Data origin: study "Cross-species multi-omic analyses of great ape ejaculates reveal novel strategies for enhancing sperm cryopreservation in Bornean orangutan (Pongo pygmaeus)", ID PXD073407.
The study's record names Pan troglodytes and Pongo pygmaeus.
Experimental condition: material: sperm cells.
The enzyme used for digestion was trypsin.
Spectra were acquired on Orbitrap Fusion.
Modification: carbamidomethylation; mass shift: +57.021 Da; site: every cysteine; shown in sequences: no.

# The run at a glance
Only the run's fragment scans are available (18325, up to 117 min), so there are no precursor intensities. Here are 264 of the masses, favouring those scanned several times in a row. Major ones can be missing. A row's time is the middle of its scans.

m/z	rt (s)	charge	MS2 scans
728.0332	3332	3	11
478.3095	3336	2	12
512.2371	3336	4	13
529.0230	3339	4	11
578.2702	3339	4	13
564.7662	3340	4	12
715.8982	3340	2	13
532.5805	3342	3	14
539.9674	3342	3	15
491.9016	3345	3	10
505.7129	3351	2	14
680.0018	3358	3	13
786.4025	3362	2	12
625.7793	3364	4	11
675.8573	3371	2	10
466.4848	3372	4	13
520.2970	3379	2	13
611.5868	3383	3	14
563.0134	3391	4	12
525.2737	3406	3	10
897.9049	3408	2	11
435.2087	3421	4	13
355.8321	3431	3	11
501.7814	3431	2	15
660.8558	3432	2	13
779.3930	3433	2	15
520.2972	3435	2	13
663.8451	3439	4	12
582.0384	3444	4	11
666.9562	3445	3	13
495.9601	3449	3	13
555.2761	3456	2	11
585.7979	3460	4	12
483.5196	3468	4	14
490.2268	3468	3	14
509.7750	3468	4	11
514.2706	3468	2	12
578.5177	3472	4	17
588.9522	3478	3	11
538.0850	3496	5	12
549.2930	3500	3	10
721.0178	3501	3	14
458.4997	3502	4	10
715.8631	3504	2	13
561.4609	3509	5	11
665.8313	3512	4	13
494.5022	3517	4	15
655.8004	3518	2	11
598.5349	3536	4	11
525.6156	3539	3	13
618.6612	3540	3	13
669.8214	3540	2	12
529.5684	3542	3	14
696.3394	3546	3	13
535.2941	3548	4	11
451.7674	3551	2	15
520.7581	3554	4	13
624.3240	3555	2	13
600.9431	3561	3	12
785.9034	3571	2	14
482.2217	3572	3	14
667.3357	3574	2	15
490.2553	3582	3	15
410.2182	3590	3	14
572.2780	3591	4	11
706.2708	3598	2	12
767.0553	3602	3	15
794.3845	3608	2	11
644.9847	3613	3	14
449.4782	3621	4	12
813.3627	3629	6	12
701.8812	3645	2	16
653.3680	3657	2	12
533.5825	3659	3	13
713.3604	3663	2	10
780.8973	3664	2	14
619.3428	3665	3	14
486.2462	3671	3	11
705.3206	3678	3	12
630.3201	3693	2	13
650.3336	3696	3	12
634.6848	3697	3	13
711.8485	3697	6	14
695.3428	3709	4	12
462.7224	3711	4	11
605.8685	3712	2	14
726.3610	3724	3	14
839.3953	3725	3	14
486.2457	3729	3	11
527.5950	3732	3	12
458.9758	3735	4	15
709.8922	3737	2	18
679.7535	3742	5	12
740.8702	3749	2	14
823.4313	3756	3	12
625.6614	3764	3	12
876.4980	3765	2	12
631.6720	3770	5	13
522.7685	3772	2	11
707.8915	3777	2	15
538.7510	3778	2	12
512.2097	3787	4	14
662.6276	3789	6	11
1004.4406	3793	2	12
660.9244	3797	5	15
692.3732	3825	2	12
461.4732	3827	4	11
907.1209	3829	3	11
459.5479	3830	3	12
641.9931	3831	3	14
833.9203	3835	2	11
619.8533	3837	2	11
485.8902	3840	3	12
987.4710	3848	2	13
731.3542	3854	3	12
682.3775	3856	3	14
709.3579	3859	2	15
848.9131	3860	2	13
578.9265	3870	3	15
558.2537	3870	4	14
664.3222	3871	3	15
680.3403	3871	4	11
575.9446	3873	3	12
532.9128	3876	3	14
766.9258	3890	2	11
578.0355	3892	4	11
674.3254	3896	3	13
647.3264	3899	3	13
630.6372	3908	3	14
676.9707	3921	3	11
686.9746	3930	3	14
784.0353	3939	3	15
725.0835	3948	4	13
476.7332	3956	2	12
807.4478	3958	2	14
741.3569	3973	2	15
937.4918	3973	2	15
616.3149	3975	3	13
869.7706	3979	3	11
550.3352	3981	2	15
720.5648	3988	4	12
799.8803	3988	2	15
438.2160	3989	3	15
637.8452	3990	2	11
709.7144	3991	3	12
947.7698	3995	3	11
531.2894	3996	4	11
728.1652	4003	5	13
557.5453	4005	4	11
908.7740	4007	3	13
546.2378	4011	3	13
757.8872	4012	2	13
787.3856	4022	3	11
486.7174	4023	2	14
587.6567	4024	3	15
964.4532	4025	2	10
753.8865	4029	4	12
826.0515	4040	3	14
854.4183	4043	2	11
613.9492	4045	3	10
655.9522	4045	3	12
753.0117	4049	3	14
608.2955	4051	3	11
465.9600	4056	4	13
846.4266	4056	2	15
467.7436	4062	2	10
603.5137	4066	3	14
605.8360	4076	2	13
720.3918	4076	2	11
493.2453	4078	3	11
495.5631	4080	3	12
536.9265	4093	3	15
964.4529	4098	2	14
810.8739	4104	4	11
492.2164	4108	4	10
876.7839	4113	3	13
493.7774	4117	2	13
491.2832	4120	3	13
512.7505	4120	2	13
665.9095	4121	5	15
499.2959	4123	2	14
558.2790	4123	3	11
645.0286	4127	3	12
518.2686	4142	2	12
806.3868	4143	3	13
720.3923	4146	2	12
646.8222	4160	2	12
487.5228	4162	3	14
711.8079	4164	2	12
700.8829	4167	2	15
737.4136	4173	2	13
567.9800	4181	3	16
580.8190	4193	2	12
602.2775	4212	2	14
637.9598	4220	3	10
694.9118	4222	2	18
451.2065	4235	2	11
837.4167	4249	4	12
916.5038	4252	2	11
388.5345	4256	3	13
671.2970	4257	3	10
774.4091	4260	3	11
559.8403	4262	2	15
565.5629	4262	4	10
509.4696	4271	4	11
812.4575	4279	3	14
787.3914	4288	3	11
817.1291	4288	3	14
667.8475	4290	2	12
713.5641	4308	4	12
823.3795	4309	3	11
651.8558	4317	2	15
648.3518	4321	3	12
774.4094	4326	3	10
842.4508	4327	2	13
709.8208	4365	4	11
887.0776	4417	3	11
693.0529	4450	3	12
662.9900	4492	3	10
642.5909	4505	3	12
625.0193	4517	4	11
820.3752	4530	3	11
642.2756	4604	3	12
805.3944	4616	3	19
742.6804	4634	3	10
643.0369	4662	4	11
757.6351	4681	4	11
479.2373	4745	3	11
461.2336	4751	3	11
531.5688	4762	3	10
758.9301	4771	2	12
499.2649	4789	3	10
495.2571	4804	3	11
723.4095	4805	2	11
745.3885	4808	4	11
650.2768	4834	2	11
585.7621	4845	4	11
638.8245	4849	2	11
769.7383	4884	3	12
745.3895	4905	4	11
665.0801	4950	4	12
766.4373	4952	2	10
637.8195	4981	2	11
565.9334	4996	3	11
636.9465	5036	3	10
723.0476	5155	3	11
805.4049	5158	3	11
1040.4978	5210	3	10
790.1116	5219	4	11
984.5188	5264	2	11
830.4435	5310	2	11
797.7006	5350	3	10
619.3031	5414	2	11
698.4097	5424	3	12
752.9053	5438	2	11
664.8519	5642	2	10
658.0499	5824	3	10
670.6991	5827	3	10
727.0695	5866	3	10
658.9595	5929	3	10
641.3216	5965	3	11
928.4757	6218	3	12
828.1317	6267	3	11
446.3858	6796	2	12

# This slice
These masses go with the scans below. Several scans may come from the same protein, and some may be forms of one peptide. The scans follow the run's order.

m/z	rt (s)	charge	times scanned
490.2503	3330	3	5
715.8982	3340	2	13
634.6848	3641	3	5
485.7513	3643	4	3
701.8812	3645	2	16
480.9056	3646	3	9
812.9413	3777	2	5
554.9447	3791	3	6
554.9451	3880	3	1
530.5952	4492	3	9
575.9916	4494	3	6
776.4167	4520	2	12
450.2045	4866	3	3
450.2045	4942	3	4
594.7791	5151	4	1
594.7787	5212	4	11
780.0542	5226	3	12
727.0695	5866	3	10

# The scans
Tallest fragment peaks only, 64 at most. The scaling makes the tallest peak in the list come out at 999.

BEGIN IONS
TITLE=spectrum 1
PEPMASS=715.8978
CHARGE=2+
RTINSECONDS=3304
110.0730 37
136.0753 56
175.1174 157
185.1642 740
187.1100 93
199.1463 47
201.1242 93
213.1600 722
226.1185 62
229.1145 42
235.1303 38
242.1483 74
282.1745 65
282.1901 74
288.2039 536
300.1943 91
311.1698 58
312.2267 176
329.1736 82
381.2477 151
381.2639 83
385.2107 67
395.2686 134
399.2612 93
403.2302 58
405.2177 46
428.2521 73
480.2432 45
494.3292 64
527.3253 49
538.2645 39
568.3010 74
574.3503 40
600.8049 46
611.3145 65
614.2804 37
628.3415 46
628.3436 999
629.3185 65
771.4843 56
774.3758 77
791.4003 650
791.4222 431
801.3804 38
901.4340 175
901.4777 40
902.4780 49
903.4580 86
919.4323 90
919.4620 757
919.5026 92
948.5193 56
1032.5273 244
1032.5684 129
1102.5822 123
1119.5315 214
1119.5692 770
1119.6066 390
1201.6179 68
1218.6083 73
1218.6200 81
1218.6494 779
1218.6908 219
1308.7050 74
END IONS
Fragment annotation: 175.1174 -> y1 +R; 288.2039 -> y2 +L; 403.2302 -> y3 +D; 628.3415 -> y5 +PQ; 791.4003 -> y6 +Y; 919.4620 -> y7 +Q; 1032.5273 -> y8 +L; 1119.5692 -> y9 +S; 1218.6494 -> y10 +V; 213.1600 -> b2 +VI; 312.2267 -> b3 +V; 399.2612 -> b4 +S; 611.3145 -> y5-NH3; 774.3758 -> y6-NH3; 1201.6179 -> y10-NH3; 381.2477 -> b4-H2O; 494.3292 -> b5-H2O; 185.1642 -> a2; 201.1242 -> int SL; 226.1185 -> int PQ; 242.1483 -> int LQ; 300.1943 -> int IVS; 428.2521 -> int VSLQ; 136.0753 -> imm Y
Top hit: VIVSLQYPQDLR - 99%

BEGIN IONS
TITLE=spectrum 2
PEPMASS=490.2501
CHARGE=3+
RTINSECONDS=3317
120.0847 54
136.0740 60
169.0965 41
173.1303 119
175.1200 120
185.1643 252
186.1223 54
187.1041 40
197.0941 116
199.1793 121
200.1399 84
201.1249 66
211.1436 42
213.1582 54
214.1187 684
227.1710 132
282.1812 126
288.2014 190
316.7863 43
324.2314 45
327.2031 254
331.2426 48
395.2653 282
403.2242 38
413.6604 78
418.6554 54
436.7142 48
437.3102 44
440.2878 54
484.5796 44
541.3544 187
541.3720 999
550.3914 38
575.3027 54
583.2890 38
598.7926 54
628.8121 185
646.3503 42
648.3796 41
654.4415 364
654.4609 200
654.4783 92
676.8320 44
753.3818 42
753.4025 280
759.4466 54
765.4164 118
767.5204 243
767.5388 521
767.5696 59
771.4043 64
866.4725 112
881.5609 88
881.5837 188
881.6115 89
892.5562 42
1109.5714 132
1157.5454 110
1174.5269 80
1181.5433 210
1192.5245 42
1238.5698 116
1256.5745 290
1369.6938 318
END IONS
Fragment annotation: no assignments
Top hit: none found

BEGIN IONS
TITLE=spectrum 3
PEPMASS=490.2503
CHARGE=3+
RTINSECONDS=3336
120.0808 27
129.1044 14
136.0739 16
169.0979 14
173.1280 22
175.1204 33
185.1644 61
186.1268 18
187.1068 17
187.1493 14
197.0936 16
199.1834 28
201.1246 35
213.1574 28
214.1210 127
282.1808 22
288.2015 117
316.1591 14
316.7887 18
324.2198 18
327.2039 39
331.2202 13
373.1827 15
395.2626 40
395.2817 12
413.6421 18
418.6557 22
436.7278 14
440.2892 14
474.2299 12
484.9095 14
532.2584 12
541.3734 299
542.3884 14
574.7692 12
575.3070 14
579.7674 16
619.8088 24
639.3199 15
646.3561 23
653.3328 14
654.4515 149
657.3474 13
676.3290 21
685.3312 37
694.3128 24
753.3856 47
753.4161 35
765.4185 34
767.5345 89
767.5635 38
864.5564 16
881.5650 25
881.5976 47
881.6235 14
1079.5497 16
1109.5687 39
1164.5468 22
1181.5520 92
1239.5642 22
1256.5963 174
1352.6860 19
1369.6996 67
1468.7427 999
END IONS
Fragment annotation: no assignments
Top hit: no reliable match

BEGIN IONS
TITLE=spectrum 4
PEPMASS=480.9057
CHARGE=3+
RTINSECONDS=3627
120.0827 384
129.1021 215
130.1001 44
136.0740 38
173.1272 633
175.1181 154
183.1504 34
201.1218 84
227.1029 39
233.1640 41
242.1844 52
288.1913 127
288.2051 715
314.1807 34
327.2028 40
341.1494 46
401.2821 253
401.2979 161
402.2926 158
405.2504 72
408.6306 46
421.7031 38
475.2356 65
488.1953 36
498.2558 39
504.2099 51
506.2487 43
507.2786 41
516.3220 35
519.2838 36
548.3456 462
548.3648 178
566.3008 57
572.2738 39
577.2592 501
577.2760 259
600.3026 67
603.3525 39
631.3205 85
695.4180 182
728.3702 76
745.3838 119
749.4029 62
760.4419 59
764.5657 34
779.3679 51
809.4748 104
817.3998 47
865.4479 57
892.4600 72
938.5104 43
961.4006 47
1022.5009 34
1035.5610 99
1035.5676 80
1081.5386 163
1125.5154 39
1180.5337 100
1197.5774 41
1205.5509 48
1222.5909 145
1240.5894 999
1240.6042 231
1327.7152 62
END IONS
Fragment annotation: no assignments
Top hit: unassigned

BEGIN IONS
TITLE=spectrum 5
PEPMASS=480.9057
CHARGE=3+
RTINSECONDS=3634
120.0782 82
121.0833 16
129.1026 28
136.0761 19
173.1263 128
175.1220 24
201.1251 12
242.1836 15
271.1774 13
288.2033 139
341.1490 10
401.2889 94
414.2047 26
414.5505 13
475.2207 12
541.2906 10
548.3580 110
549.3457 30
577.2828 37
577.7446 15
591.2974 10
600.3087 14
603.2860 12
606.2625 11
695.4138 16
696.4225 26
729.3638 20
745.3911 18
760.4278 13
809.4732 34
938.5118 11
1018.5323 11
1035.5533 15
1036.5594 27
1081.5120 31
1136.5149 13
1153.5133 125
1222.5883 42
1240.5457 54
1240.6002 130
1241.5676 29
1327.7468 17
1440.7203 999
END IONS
Fragment annotation: no assignments
Top hit: no confident match

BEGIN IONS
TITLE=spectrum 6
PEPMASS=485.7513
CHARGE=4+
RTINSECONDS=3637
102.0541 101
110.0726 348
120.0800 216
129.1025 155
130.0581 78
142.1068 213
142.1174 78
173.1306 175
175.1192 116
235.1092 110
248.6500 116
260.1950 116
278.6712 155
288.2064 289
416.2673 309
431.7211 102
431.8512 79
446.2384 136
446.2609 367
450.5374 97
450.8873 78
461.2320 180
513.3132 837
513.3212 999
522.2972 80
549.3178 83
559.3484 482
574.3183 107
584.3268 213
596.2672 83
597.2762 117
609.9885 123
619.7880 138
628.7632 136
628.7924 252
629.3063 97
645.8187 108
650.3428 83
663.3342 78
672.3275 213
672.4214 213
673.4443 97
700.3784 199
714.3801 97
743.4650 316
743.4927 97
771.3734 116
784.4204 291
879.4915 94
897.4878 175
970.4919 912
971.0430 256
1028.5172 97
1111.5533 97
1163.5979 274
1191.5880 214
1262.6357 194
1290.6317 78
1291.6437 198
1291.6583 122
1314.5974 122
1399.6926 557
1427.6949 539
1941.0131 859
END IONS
Fragment annotation: no assignments
Top hit: not identified

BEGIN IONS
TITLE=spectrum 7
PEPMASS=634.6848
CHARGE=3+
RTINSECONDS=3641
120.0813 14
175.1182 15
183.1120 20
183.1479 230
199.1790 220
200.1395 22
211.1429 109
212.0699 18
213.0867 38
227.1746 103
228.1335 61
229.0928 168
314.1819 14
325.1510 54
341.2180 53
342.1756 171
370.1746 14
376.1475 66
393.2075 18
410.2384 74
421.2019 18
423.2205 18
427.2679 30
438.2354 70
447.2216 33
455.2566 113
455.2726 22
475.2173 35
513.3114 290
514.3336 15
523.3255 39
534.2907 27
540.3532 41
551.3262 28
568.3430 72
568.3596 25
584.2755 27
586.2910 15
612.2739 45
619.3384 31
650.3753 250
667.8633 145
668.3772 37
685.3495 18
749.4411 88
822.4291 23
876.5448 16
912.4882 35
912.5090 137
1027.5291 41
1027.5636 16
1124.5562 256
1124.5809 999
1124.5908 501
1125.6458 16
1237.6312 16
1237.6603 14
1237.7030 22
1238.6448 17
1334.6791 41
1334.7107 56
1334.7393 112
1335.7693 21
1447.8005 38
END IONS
Fragment annotation: 175.1182 -> y1 +R; 513.3114 -> y4 +PQL; 650.3753 -> y5 +H; 749.4411 -> y6 +V; 912.5090 -> y7 +Y; 1027.5291 -> y8 +D; 1124.5809 -> y9 +P; 1237.6603 -> y10 +L; 619.3384 -> y10^2; 1334.7107 -> y11 +P; 667.8633 -> y11^2; 1447.8005 -> y12 +L; 227.1746 -> b2 +LL; 341.2180 -> b3 +N; 455.2566 -> b4 +N; 568.3430 -> b5 +L; 438.2354 -> b4-NH3; 551.3262 -> b5-NH3; 199.1790 -> a2; 427.2679 -> a4; 183.1479 -> int LP-CO; 200.1395 -> int LN-CO; 211.1429 -> int LP; 213.0867 -> int PD; 228.1335 -> int LN; 229.0928 -> int NN; 342.1756 -> int LNN; 376.1475 -> int PDY; 423.2205 -> int PLPD; 475.2173 -> int PDYV; 612.2739 -> int PDYVH; 685.3495 -> int PLPDYV
Top hit: LLNNLPLPDYVHPQLR - 99%

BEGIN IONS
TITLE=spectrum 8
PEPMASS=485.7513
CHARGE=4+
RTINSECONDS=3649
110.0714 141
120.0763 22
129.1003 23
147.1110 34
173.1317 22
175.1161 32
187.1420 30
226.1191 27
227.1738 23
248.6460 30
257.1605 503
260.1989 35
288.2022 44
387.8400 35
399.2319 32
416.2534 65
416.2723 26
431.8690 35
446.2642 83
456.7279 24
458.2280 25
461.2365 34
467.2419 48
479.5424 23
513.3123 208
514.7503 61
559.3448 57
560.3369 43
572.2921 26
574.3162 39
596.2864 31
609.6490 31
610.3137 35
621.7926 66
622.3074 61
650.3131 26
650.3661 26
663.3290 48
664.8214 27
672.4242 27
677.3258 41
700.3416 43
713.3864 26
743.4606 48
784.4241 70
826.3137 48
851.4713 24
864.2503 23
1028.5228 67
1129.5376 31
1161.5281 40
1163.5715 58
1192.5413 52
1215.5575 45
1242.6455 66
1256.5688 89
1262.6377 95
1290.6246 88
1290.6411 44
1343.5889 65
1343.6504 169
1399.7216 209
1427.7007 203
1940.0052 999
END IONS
Compared with scan 7, the neutral mass is about 37.94 Da heavier. The peaks in common include scan 7's b2, y1, y4 and y5.
Fragment annotation: 175.1161 -> y1 +R; 288.2022 -> y2 +L; 416.2534 -> y3 +Q; 513.3123 -> y4 +P; 257.1605 -> y4^2; 650.3661 -> y5 +H; 458.2280 -> y11^3; 609.6490 -> y15^3; 227.1738 -> b2 +LL; 1028.5228 -> b9; 1290.6411 -> b11 +YV; 1427.7007 -> b12 +H; 399.2319 -> y3-NH3; 248.6460 -> y4-NH3^2; 1262.6377 -> a11; 1940.0052 -> p; 110.0714 -> imm H
Top hit: LLNNLPLPDYVHPQLR plus a calcium ion in place of two protons (+37.947 Da), site not determined - 90%

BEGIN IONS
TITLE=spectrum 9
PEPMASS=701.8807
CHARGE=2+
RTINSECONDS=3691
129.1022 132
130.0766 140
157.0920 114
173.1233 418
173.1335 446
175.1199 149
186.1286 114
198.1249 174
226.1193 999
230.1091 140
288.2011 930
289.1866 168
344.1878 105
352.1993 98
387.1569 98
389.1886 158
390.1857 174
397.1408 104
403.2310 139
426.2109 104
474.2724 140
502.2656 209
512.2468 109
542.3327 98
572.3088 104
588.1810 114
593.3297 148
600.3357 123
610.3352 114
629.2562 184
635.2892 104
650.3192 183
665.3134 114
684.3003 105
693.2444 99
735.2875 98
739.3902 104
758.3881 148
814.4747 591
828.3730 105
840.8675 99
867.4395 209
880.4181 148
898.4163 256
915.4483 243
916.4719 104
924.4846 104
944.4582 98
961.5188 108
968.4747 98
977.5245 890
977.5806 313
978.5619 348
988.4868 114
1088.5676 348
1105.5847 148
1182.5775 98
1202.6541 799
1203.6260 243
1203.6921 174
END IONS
Fragment annotation: 175.1199 -> y1 +R; 288.2011 -> y2 +I; 403.2310 -> y3 +D; 814.4747 -> y7; 977.5245 -> y8 +Y; 1105.5847 -> y9 +Q; 1202.6541 -> y10 +P; 1088.5676 -> y9-NH3; 502.2656 -> int IPQY
Top hit: SIPQYLGQLDIR - 99%

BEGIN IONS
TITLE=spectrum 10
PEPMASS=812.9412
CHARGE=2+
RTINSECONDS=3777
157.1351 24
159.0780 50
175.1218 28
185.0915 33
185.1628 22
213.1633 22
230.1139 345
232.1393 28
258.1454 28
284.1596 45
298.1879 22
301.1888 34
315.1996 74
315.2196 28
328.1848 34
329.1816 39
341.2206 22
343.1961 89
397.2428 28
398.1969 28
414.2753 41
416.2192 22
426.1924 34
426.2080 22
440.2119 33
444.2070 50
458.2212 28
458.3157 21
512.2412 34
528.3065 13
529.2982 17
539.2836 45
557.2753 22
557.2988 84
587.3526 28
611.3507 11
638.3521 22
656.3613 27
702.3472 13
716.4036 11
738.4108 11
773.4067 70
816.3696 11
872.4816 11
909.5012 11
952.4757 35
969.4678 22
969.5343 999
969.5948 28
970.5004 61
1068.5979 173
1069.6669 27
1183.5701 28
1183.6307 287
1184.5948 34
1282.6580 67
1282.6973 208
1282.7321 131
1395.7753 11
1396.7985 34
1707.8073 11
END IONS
Fragment annotation: 175.1218 -> y1 +R; 232.1393 -> y2 +G; 458.3157 -> y4 +LL; 587.3526 -> y5 +E; 716.4036 -> y6 +E; 773.4067 -> y7 +G; 872.4816 -> y8 +V; 969.5343 -> y9 +P; 1068.5979 -> y10 +V; 1183.6307 -> y11 +D; 1282.6973 -> y12 +V; 1395.7753 -> y13 +I; 159.0780 -> b2 +TG; 230.1139 -> b3 +A; 343.1961 -> b4 +I; 557.2988 -> b6 +VD; 656.3613 -> b7 +V; 909.5012 -> b10 +PVG; 539.2836 -> b6-H2O; 638.3521 -> b7-H2O; 315.1996 -> a4; 529.2982 -> a6; 328.1848 -> int IVD; 341.2206 -> int GAIV
Top hit: TGAIVDVPVGEELLGR - 99%

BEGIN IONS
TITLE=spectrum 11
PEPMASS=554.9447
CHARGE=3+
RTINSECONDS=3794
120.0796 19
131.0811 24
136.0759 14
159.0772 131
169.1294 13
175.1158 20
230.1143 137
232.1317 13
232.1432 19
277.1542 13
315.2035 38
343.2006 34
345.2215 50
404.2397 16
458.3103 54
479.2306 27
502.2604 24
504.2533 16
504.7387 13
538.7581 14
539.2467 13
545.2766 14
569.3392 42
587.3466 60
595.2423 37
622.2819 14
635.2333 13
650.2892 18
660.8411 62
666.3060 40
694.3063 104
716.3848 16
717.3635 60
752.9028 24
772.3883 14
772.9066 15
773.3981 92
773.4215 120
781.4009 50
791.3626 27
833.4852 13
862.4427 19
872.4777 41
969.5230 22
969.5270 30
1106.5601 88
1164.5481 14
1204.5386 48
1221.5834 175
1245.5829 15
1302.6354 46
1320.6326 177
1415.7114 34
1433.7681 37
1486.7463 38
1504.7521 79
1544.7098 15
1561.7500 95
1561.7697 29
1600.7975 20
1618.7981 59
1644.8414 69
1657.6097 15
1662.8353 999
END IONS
Compared with scan 10, this peptide measures about 37.94 Da heavier. Recurring here: that scan's b4, y1, y2, y4, y5, y7, y8 and y9. Shifted by that mass: scan 10's b6 to 595.2423, b7 to 694.3063, y11 to 1221.5834, y12 to 1320.6326.
Fragment annotation: 175.1158 -> y1 +R; 232.1432 -> y2 +G; 345.2215 -> y3 +L; 458.3103 -> y4 +L; 587.3466 -> y5 +E; 716.3848 -> y6 +E; 773.4215 -> y7 +G; 872.4777 -> y8 +V; 969.5270 -> y9 +P; 1221.5834 -> y11 +D[+37.9559]V; 1320.6326 -> y12 +V; 660.8411 -> y12^2; 1433.7681 -> y13 +I; 717.3635 -> y13^2; 1504.7521 -> y14 +A; 752.9028 -> y14^2; 502.2604 -> y14^3; 1561.7697 -> y15 +G; 781.4009 -> y15^2; 159.0772 -> b2 +TG; 230.1143 -> b3 +A; 343.2006 -> b4 +I; 595.2423 -> b6 +VD[+37.9559]; 694.3063 -> b7 +V; 791.3626 -> b8 +P; 569.3392 -> y5-H2O; 1204.5386 -> y11-NH3; 1302.6354 -> y12-H2O; 1415.7114 -> y13-H2O; 1486.7463 -> y14-H2O; 772.3883 -> y15-H2O^2; 131.0811 -> a2; 1662.8353 -> p
Top hit: TGAIVDVPVGEELLGR and a potassium ion in place of a proton (+37.956 Da), position not fixed by the fragments - 90%

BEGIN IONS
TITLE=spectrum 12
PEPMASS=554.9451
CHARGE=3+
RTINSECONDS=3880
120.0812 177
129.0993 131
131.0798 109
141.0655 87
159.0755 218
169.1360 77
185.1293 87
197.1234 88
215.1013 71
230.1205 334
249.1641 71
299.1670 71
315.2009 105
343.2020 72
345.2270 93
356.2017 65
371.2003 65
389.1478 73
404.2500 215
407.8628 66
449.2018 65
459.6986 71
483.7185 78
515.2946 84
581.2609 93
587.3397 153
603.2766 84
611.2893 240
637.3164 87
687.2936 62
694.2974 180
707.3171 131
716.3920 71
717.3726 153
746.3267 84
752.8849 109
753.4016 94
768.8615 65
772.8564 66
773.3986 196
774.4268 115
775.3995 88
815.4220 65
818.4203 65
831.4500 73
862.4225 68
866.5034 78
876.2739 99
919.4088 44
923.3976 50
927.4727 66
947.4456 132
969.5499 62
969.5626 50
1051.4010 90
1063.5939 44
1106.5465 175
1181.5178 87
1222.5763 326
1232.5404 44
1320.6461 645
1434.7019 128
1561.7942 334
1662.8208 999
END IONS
Relative to scan 10, this peptide measures about 37.95 Da heavier. The peaks in common include that scan's b2, b4, y5, y6 and y9. Shifted by that mass: that scan's b7 to 694.2974, b10 to 947.4456, y12 to 1320.6461.
Fragment annotation: 345.2270 -> y3 +LGR; 587.3397 -> y5 +EL; 716.3920 -> y6 +E; 969.5499 -> y9 +PVG; 611.2893 -> y11^2 +D[+37.9469]V; 1320.6461 -> y12 +V; 717.3726 -> y13^2 +I; 752.8849 -> y14^2 +A; 1561.7942 -> y15 +G; 159.0755 -> b2 +TG; 343.2020 -> b4 +AI; 694.2974 -> b7 +VD[+37.9469]V; 947.4456 -> b10 +PVG; 141.0655 -> b2-H2O; 131.0798 -> a2; 315.2009 -> a4
Top hit: TGAIVDVPVGEELLGR with a calcium ion in place of two protons (+37.947 Da) (unlocalised) - 90%

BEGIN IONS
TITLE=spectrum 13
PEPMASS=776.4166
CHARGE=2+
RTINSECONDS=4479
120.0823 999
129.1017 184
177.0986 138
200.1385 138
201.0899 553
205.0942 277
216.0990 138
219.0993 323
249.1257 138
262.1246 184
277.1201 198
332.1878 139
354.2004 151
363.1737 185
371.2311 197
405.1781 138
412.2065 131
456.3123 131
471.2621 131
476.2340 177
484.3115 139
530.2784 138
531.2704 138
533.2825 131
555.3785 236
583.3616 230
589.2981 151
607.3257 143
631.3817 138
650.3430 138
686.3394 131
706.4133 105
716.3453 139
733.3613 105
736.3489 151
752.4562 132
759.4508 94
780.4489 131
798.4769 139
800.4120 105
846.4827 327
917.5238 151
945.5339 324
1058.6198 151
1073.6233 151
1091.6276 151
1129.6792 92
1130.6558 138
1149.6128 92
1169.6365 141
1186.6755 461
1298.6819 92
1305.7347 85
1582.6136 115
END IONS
Fragment annotation: 219.0993 -> y2 +EA; 371.2311 -> b3 +LKE; 484.3115 -> b4 +I; 798.4769 -> b7 +VTN; 945.5339 -> b8 +F; 1058.6198 -> b9 +L; 1129.6792 -> b10 +A; 1186.6755 -> b11 +G; 201.0899 -> y2-H2O; 405.1781 -> y4-H2O; 589.2981 -> y6-H2O; 354.2004 -> b3-NH3; 780.4489 -> b7-H2O; 1169.6365 -> b11-NH3; 216.0990 -> int TN; 249.1257 -> int FE-CO; 277.1201 -> int FE; 120.0823 -> imm F
Top hit: LKEIVTNFLAGFEA - 99%

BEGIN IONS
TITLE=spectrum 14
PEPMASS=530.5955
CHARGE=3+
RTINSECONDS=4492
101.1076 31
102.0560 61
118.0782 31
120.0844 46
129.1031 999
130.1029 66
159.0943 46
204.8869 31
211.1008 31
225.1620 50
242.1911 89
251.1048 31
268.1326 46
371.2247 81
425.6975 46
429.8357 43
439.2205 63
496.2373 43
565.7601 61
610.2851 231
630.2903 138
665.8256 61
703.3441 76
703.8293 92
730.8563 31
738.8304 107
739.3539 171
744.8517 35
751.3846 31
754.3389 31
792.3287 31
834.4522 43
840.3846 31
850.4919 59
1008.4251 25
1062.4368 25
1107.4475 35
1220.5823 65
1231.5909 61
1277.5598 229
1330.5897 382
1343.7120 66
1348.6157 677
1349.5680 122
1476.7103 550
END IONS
Fragment annotation: 792.3287 -> y7; 1348.6157 -> y12; 1476.7103 -> y13 +K; 225.1620 -> b2-NH3; 101.1076 -> imm K; 102.0560 -> imm E
Top hit: LKEIVTNFLAGFEA, carrying a calcium ion in place of two protons (+37.947 Da) at an undetermined site - 35%

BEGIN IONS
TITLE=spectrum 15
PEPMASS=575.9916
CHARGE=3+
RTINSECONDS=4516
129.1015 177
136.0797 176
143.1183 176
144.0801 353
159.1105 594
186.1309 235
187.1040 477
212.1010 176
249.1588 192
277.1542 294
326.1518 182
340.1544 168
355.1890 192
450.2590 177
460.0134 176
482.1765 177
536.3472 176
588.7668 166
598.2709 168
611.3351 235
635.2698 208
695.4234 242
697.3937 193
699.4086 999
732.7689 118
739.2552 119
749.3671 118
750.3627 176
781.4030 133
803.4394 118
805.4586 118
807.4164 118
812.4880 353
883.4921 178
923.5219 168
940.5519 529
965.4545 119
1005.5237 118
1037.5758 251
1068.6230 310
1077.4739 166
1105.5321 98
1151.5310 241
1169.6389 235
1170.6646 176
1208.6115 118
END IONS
Fragment annotation: 536.3472 -> y4; 699.4086 -> y5 +Y; 812.4880 -> y6 +I; 940.5519 -> y8 +GA; 1068.6230 -> y10 +GA; 1169.6389 -> y11 +T; 187.1040 -> b2 +SV; 129.1015 -> y1-H2O; 923.5219 -> y8-NH3; 697.3937 -> b8-H2O; 159.1105 -> a2
Top hit: SVVSLATGAGAIYLLYK - 90%

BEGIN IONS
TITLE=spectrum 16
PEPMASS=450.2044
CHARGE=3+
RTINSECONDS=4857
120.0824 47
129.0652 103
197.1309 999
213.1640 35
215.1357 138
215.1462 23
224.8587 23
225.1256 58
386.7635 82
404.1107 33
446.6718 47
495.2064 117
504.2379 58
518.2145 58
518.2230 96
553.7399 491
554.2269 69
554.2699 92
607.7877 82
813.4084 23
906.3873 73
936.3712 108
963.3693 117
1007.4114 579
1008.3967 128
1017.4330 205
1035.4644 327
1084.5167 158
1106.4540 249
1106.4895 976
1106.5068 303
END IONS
Fragment annotation: no assignments
Top hit: not identified

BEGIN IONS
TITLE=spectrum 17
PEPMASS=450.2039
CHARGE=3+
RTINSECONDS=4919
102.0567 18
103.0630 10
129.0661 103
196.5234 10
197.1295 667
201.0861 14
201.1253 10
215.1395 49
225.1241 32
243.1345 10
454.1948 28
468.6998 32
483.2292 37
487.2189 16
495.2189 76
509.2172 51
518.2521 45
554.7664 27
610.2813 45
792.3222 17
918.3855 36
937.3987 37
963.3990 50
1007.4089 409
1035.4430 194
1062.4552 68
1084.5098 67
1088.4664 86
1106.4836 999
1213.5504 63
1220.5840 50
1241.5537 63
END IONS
Fragment annotation: no assignments
Top hit: unidentified

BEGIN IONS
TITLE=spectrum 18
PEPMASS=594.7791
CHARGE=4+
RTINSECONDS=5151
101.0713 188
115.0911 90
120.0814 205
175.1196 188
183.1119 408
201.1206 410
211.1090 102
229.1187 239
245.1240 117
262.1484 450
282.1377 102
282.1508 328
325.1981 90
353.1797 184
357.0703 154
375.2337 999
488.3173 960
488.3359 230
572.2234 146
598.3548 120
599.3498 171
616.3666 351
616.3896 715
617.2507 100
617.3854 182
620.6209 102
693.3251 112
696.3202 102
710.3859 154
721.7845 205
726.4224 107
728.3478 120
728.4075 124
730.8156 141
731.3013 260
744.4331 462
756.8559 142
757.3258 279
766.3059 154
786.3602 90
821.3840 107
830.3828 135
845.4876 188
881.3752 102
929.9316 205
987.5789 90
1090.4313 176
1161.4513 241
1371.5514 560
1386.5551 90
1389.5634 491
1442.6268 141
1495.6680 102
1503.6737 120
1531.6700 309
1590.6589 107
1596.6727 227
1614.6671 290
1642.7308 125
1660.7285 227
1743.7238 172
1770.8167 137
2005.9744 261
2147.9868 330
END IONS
Fragment annotation: 175.1196 -> y1 +R; 262.1484 -> y2 +S; 375.2337 -> y3 +L; 488.3173 -> y4 +L; 616.3666 -> y5 +Q; 744.4331 -> y6 +Q; 845.4876 -> y7 +T; 728.3478 -> y13^2; 756.8559 -> y14^2 +G; 830.3828 -> y15^2 +F; 929.9316 -> y17^2 +AQ; 2005.9744 -> y18 +F; 2147.9868 -> y20 +AA; 229.1187 -> b2 +EV; 1161.4513 -> b11; 1389.5634 -> b13 +LD; 1531.6700 -> b15 +AA; 245.1240 -> y2-NH3; 599.3498 -> y5-NH3; 726.4224 -> y6-H2O; 1495.6680 -> y14-NH3; 1642.7308 -> y15-NH3; 821.3840 -> y15-H2O^2; 1770.8167 -> y16-NH3; 211.1090 -> b2-H2O; 353.1797 -> b4-H2O; 1371.5514 -> b13-H2O; 1442.6268 -> b14-H2O; 1614.6671 -> b16-H2O; 1743.7238 -> b17-NH3; 201.1206 -> a2; 101.0713 -> imm Q; 120.0814 -> imm F
Top hit: EVAAFAQFGSDLDAATQQLLSR with a potassium ion in place of a proton (+37.956 Da); the site is not settled - 90%

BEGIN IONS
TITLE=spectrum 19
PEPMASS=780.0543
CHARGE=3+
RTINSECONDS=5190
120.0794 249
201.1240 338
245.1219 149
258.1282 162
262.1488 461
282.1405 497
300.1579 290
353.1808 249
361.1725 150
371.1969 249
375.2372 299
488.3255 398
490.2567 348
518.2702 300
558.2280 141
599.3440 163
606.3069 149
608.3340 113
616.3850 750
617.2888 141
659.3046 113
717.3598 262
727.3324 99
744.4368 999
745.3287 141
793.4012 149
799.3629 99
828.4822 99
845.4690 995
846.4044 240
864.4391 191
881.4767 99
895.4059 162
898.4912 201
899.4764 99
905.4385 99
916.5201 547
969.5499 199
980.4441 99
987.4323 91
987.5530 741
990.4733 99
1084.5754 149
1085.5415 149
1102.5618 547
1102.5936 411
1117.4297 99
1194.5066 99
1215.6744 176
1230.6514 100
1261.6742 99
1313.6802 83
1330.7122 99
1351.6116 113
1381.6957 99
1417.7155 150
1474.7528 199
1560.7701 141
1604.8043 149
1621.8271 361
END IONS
Compared with scan 18, the neutral mass is about 37.95 Da lighter. Recurring here: that scan's y2, y3, y4, y6 and y7. Moved by the same mass: scan 18's b13 to 1351.6116.
Fragment annotation: 262.1488 -> y2 +SR; 375.2372 -> y3 +L; 488.3255 -> y4 +L; 616.3850 -> y5 +Q; 744.4368 -> y6 +Q; 845.4690 -> y7 +T; 916.5201 -> y8 +A; 987.5530 -> y9 +A; 1102.5936 -> y10 +D; 1215.6744 -> y11 +L; 608.3340 -> y11^2; 1330.7122 -> y12 +D; 1417.7155 -> y13 +S; 1474.7528 -> y14 +G; 1621.8271 -> y15 +F; 300.1579 -> b3 +EVA; 371.1969 -> b4 +A; 518.2702 -> b5 +F; 717.3598 -> b7 +AQ; 864.4391 -> b8 +F; 1351.6116 -> b13; 245.1219 -> y2-NH3; 599.3440 -> y5-NH3; 969.5499 -> y9-H2O; 1084.5754 -> y10-H2O; 1085.5415 -> y10-NH3; 1313.6802 -> y12-NH3; 1604.8043 -> y15-NH3; 282.1405 -> b3-H2O; 353.1808 -> b4-H2O; 846.4044 -> b8-H2O; 990.4733 -> b10-H2O; 201.1240 -> a2; 120.0794 -> imm F
Top hit: EVAAFAQFGSDLDAATQQLLSR - 99%

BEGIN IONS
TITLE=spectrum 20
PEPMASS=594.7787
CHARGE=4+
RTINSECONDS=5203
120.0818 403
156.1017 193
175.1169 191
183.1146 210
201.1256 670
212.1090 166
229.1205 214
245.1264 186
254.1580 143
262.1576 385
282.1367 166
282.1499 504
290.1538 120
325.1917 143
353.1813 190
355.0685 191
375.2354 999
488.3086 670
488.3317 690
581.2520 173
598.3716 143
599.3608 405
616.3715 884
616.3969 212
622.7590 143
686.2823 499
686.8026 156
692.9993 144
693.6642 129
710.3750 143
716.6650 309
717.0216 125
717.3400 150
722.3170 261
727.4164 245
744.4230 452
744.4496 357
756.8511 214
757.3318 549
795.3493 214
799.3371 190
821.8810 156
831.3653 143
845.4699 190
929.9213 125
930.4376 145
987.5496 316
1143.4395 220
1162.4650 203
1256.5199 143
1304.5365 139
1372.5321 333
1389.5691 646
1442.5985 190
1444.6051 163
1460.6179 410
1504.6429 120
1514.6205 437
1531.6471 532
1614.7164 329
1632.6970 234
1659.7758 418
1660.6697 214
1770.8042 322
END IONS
Against scan 19, this peptide measures about 37.94 Da heavier. Recurring here: that scan's y3, y5, y6, y7 and y9. Shifted by that mass: scan 19's b13 to 1389.5691, y15 to 1659.7758.
Fragment annotation: 175.1169 -> y1 +R; 375.2354 -> y3 +LS; 616.3715 -> y5 +QL; 744.4230 -> y6 +Q; 845.4699 -> y7 +T; 987.5496 -> y9 +AA; 756.8511 -> y14^2; 1659.7758 -> y15 +F; 929.9213 -> y17^2 +AQ; 229.1205 -> b2 +EV; 1389.5691 -> b13; 1460.6179 -> b14 +A; 1531.6471 -> b15 +A; 1632.6970 -> b16 +T; 245.1264 -> y2-NH3; 598.3716 -> y5-H2O; 599.3608 -> y5-NH3; 727.4164 -> y6-NH3; 821.8810 -> y15-NH3^2; 1770.8042 -> y16-NH3; 282.1499 -> b3-H2O; 353.1813 -> b4-H2O; 1143.4395 -> b11-H2O; 1256.5199 -> b12-H2O; 1372.5321 -> b13-NH3; 1442.5985 -> b14-H2O; 1514.6205 -> b15-NH3; 201.1256 -> a2; 120.0818 -> imm F
Top hit: EVAAFAQFGSDLDAATQQLLSR, carrying a calcium ion in place of two protons (+37.947 Da) at an undetermined site - 90%

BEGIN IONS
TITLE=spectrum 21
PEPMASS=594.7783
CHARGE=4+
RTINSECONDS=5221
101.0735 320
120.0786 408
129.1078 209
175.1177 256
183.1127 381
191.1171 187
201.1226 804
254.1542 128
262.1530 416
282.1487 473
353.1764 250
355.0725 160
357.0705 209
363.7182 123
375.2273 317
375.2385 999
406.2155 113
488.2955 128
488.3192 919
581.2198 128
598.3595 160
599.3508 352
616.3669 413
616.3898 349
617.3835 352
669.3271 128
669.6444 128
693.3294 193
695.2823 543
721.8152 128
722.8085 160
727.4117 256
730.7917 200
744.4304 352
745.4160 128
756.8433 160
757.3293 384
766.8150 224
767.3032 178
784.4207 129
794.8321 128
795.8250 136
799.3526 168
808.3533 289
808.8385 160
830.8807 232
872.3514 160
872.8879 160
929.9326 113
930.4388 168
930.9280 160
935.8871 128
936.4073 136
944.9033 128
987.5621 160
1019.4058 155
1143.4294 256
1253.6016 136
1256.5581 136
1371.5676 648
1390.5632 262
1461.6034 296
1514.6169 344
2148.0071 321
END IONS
Same precursor as scan 20 and at about the same time. A modification may sit on another residue here, which would move the fragments between the two sites. The peaks in common include that scan's y1, y3, y5, y6, y9, y14^2 and y17^2.
Fragment annotation: 175.1177 -> y1 +R; 262.1530 -> y2 +S; 375.2385 -> y3 +L; 488.3192 -> y4 +L; 616.3669 -> y5 +Q; 744.4304 -> y6 +Q; 987.5621 -> y9 +AAT; 1253.6016 -> y11 +LD[+37.9469]; 756.8433 -> y14^2 +GSD; 929.9326 -> y17^2 +AQF; 2148.0071 -> y20 +AAF; 598.3595 -> y5-H2O; 599.3508 -> y5-NH3; 727.4117 -> y6-NH3; 363.7182 -> y6-H2O^2; 282.1487 -> b3-H2O; 353.1764 -> b4-H2O; 1371.5676 -> b13-H2O; 1514.6169 -> b15-NH3; 201.1226 -> a2; 120.0786 -> imm F; 930.4388 -> y17^2 13C
Top hit: EVAAFAQFGSDLDAATQQLLSR with a calcium ion in place of two protons (+37.947 Da) (unlocalised) - 90%

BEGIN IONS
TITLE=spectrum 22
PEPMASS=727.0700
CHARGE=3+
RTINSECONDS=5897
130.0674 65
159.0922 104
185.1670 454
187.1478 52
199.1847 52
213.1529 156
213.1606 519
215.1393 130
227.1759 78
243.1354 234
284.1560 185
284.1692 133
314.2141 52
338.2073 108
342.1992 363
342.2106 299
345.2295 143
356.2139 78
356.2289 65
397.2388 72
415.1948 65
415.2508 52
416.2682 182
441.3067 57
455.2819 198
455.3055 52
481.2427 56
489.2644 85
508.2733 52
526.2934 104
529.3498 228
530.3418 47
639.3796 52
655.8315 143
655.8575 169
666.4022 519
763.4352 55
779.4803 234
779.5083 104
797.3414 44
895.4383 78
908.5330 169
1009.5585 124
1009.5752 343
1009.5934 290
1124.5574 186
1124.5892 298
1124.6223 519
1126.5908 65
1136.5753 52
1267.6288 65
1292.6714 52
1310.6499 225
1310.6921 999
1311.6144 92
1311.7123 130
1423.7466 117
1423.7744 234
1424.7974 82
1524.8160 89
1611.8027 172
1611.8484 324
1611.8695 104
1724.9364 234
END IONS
Fragment annotation: 345.2295 -> y3 +GLR; 416.2682 -> y4 +A; 529.3498 -> y5 +I; 666.4022 -> y6 +H; 779.4803 -> y7 +L; 908.5330 -> y8 +E; 1009.5752 -> y9 +T; 1124.6223 -> y10 +D; 1310.6921 -> y11 +W; 655.8575 -> y11^2; 1423.7744 -> y12 +I; 1524.8160 -> y13 +T; 1611.8484 -> y14 +S; 1724.9364 -> y15 +I; 213.1606 -> b2 +VL; 342.1992 -> b3 +E; 455.2819 -> b4 +L; 1292.6714 -> y11-H2O; 185.1670 -> a2; 215.1393 -> int TI; 227.1759 -> int LI; 243.1354 -> int LE; 481.2427 -> int TELH; 159.0922 -> imm W
Top hit: VLELISTIWDTELHIAGLR - 99%

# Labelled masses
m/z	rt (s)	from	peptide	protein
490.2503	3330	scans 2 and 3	no label	-
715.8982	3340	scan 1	VIVSLQYPQDLR	ARMC12 isoform 2 (A0A2J8NZ06)
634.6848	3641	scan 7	LLNNLPLPDYVHPQLR	ARMC12 isoform 2 (A0A2J8NZ06)
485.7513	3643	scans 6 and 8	LLNNLPLPDYVHPQLR, carrying a calcium ion in place of two protons (+37.947 Da) at an undetermined site	ARMC12 isoform 2 (A0A2J8NZ06)
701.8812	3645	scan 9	SIPQYLGQLDIR	ARMC12 isoform 2 (A0A2J8NZ06)
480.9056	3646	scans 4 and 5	no label	-
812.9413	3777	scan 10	TGAIVDVPVGEELLGR	ATP5F1A
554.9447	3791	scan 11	TGAIVDVPVGEELLGR and a potassium ion in place of a proton (+37.956 Da), position not fixed by the fragments	ATP5F1A
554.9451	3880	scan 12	TGAIVDVPVGEELLGR + a calcium ion in place of two protons (+37.947 Da) (site open)	ATP5F1A
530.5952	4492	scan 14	LKEIVTNFLAGFEA with a calcium ion in place of two protons (+37.947 Da) (unlocalised) (only a guess)	ATP5F1A, if the peptide is right
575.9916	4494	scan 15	SVVSLATGAGAIYLLYK	ARMC12 isoform 2 (A0A2J8NZ06)
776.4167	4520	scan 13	LKEIVTNFLAGFEA	ATP5F1A
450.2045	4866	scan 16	no label	-
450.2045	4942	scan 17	no label	-
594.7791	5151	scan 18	EVAAFAQFGSDLDAATQQLLSR plus a potassium ion in place of a proton (+37.956 Da), site not determined	ATP5F1A
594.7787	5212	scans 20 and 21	EVAAFAQFGSDLDAATQQLLSR + a calcium ion in place of two protons (+37.947 Da) (site open)	ATP5F1A
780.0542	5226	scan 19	EVAAFAQFGSDLDAATQQLLSR	ATP5F1A
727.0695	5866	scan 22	VLELISTIWDTELHIAGLR	ARMC12 isoform 2 (A0A2J8NZ06)

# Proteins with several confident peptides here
- Scans 1, 7, 8, 9, 15 and 22: 5 peptides of ARMC12 isoform 2 (CK820_G0007069, A0A2J8NZ06). These scans cover residues 4-15, 17-33, 180-214 and 338-349 of its 366 residues.
- Scans 10, 11, 12, 13, 18, 19, 20 and 21: 3 peptides of ATP synthase F(1) complex subunit alpha, mitochondrial (ATP5F1A, A5A6H5). These scans cover residues 134-149, 442-463 and 540-553 of its 553 residues. Scan 14 may belong here too.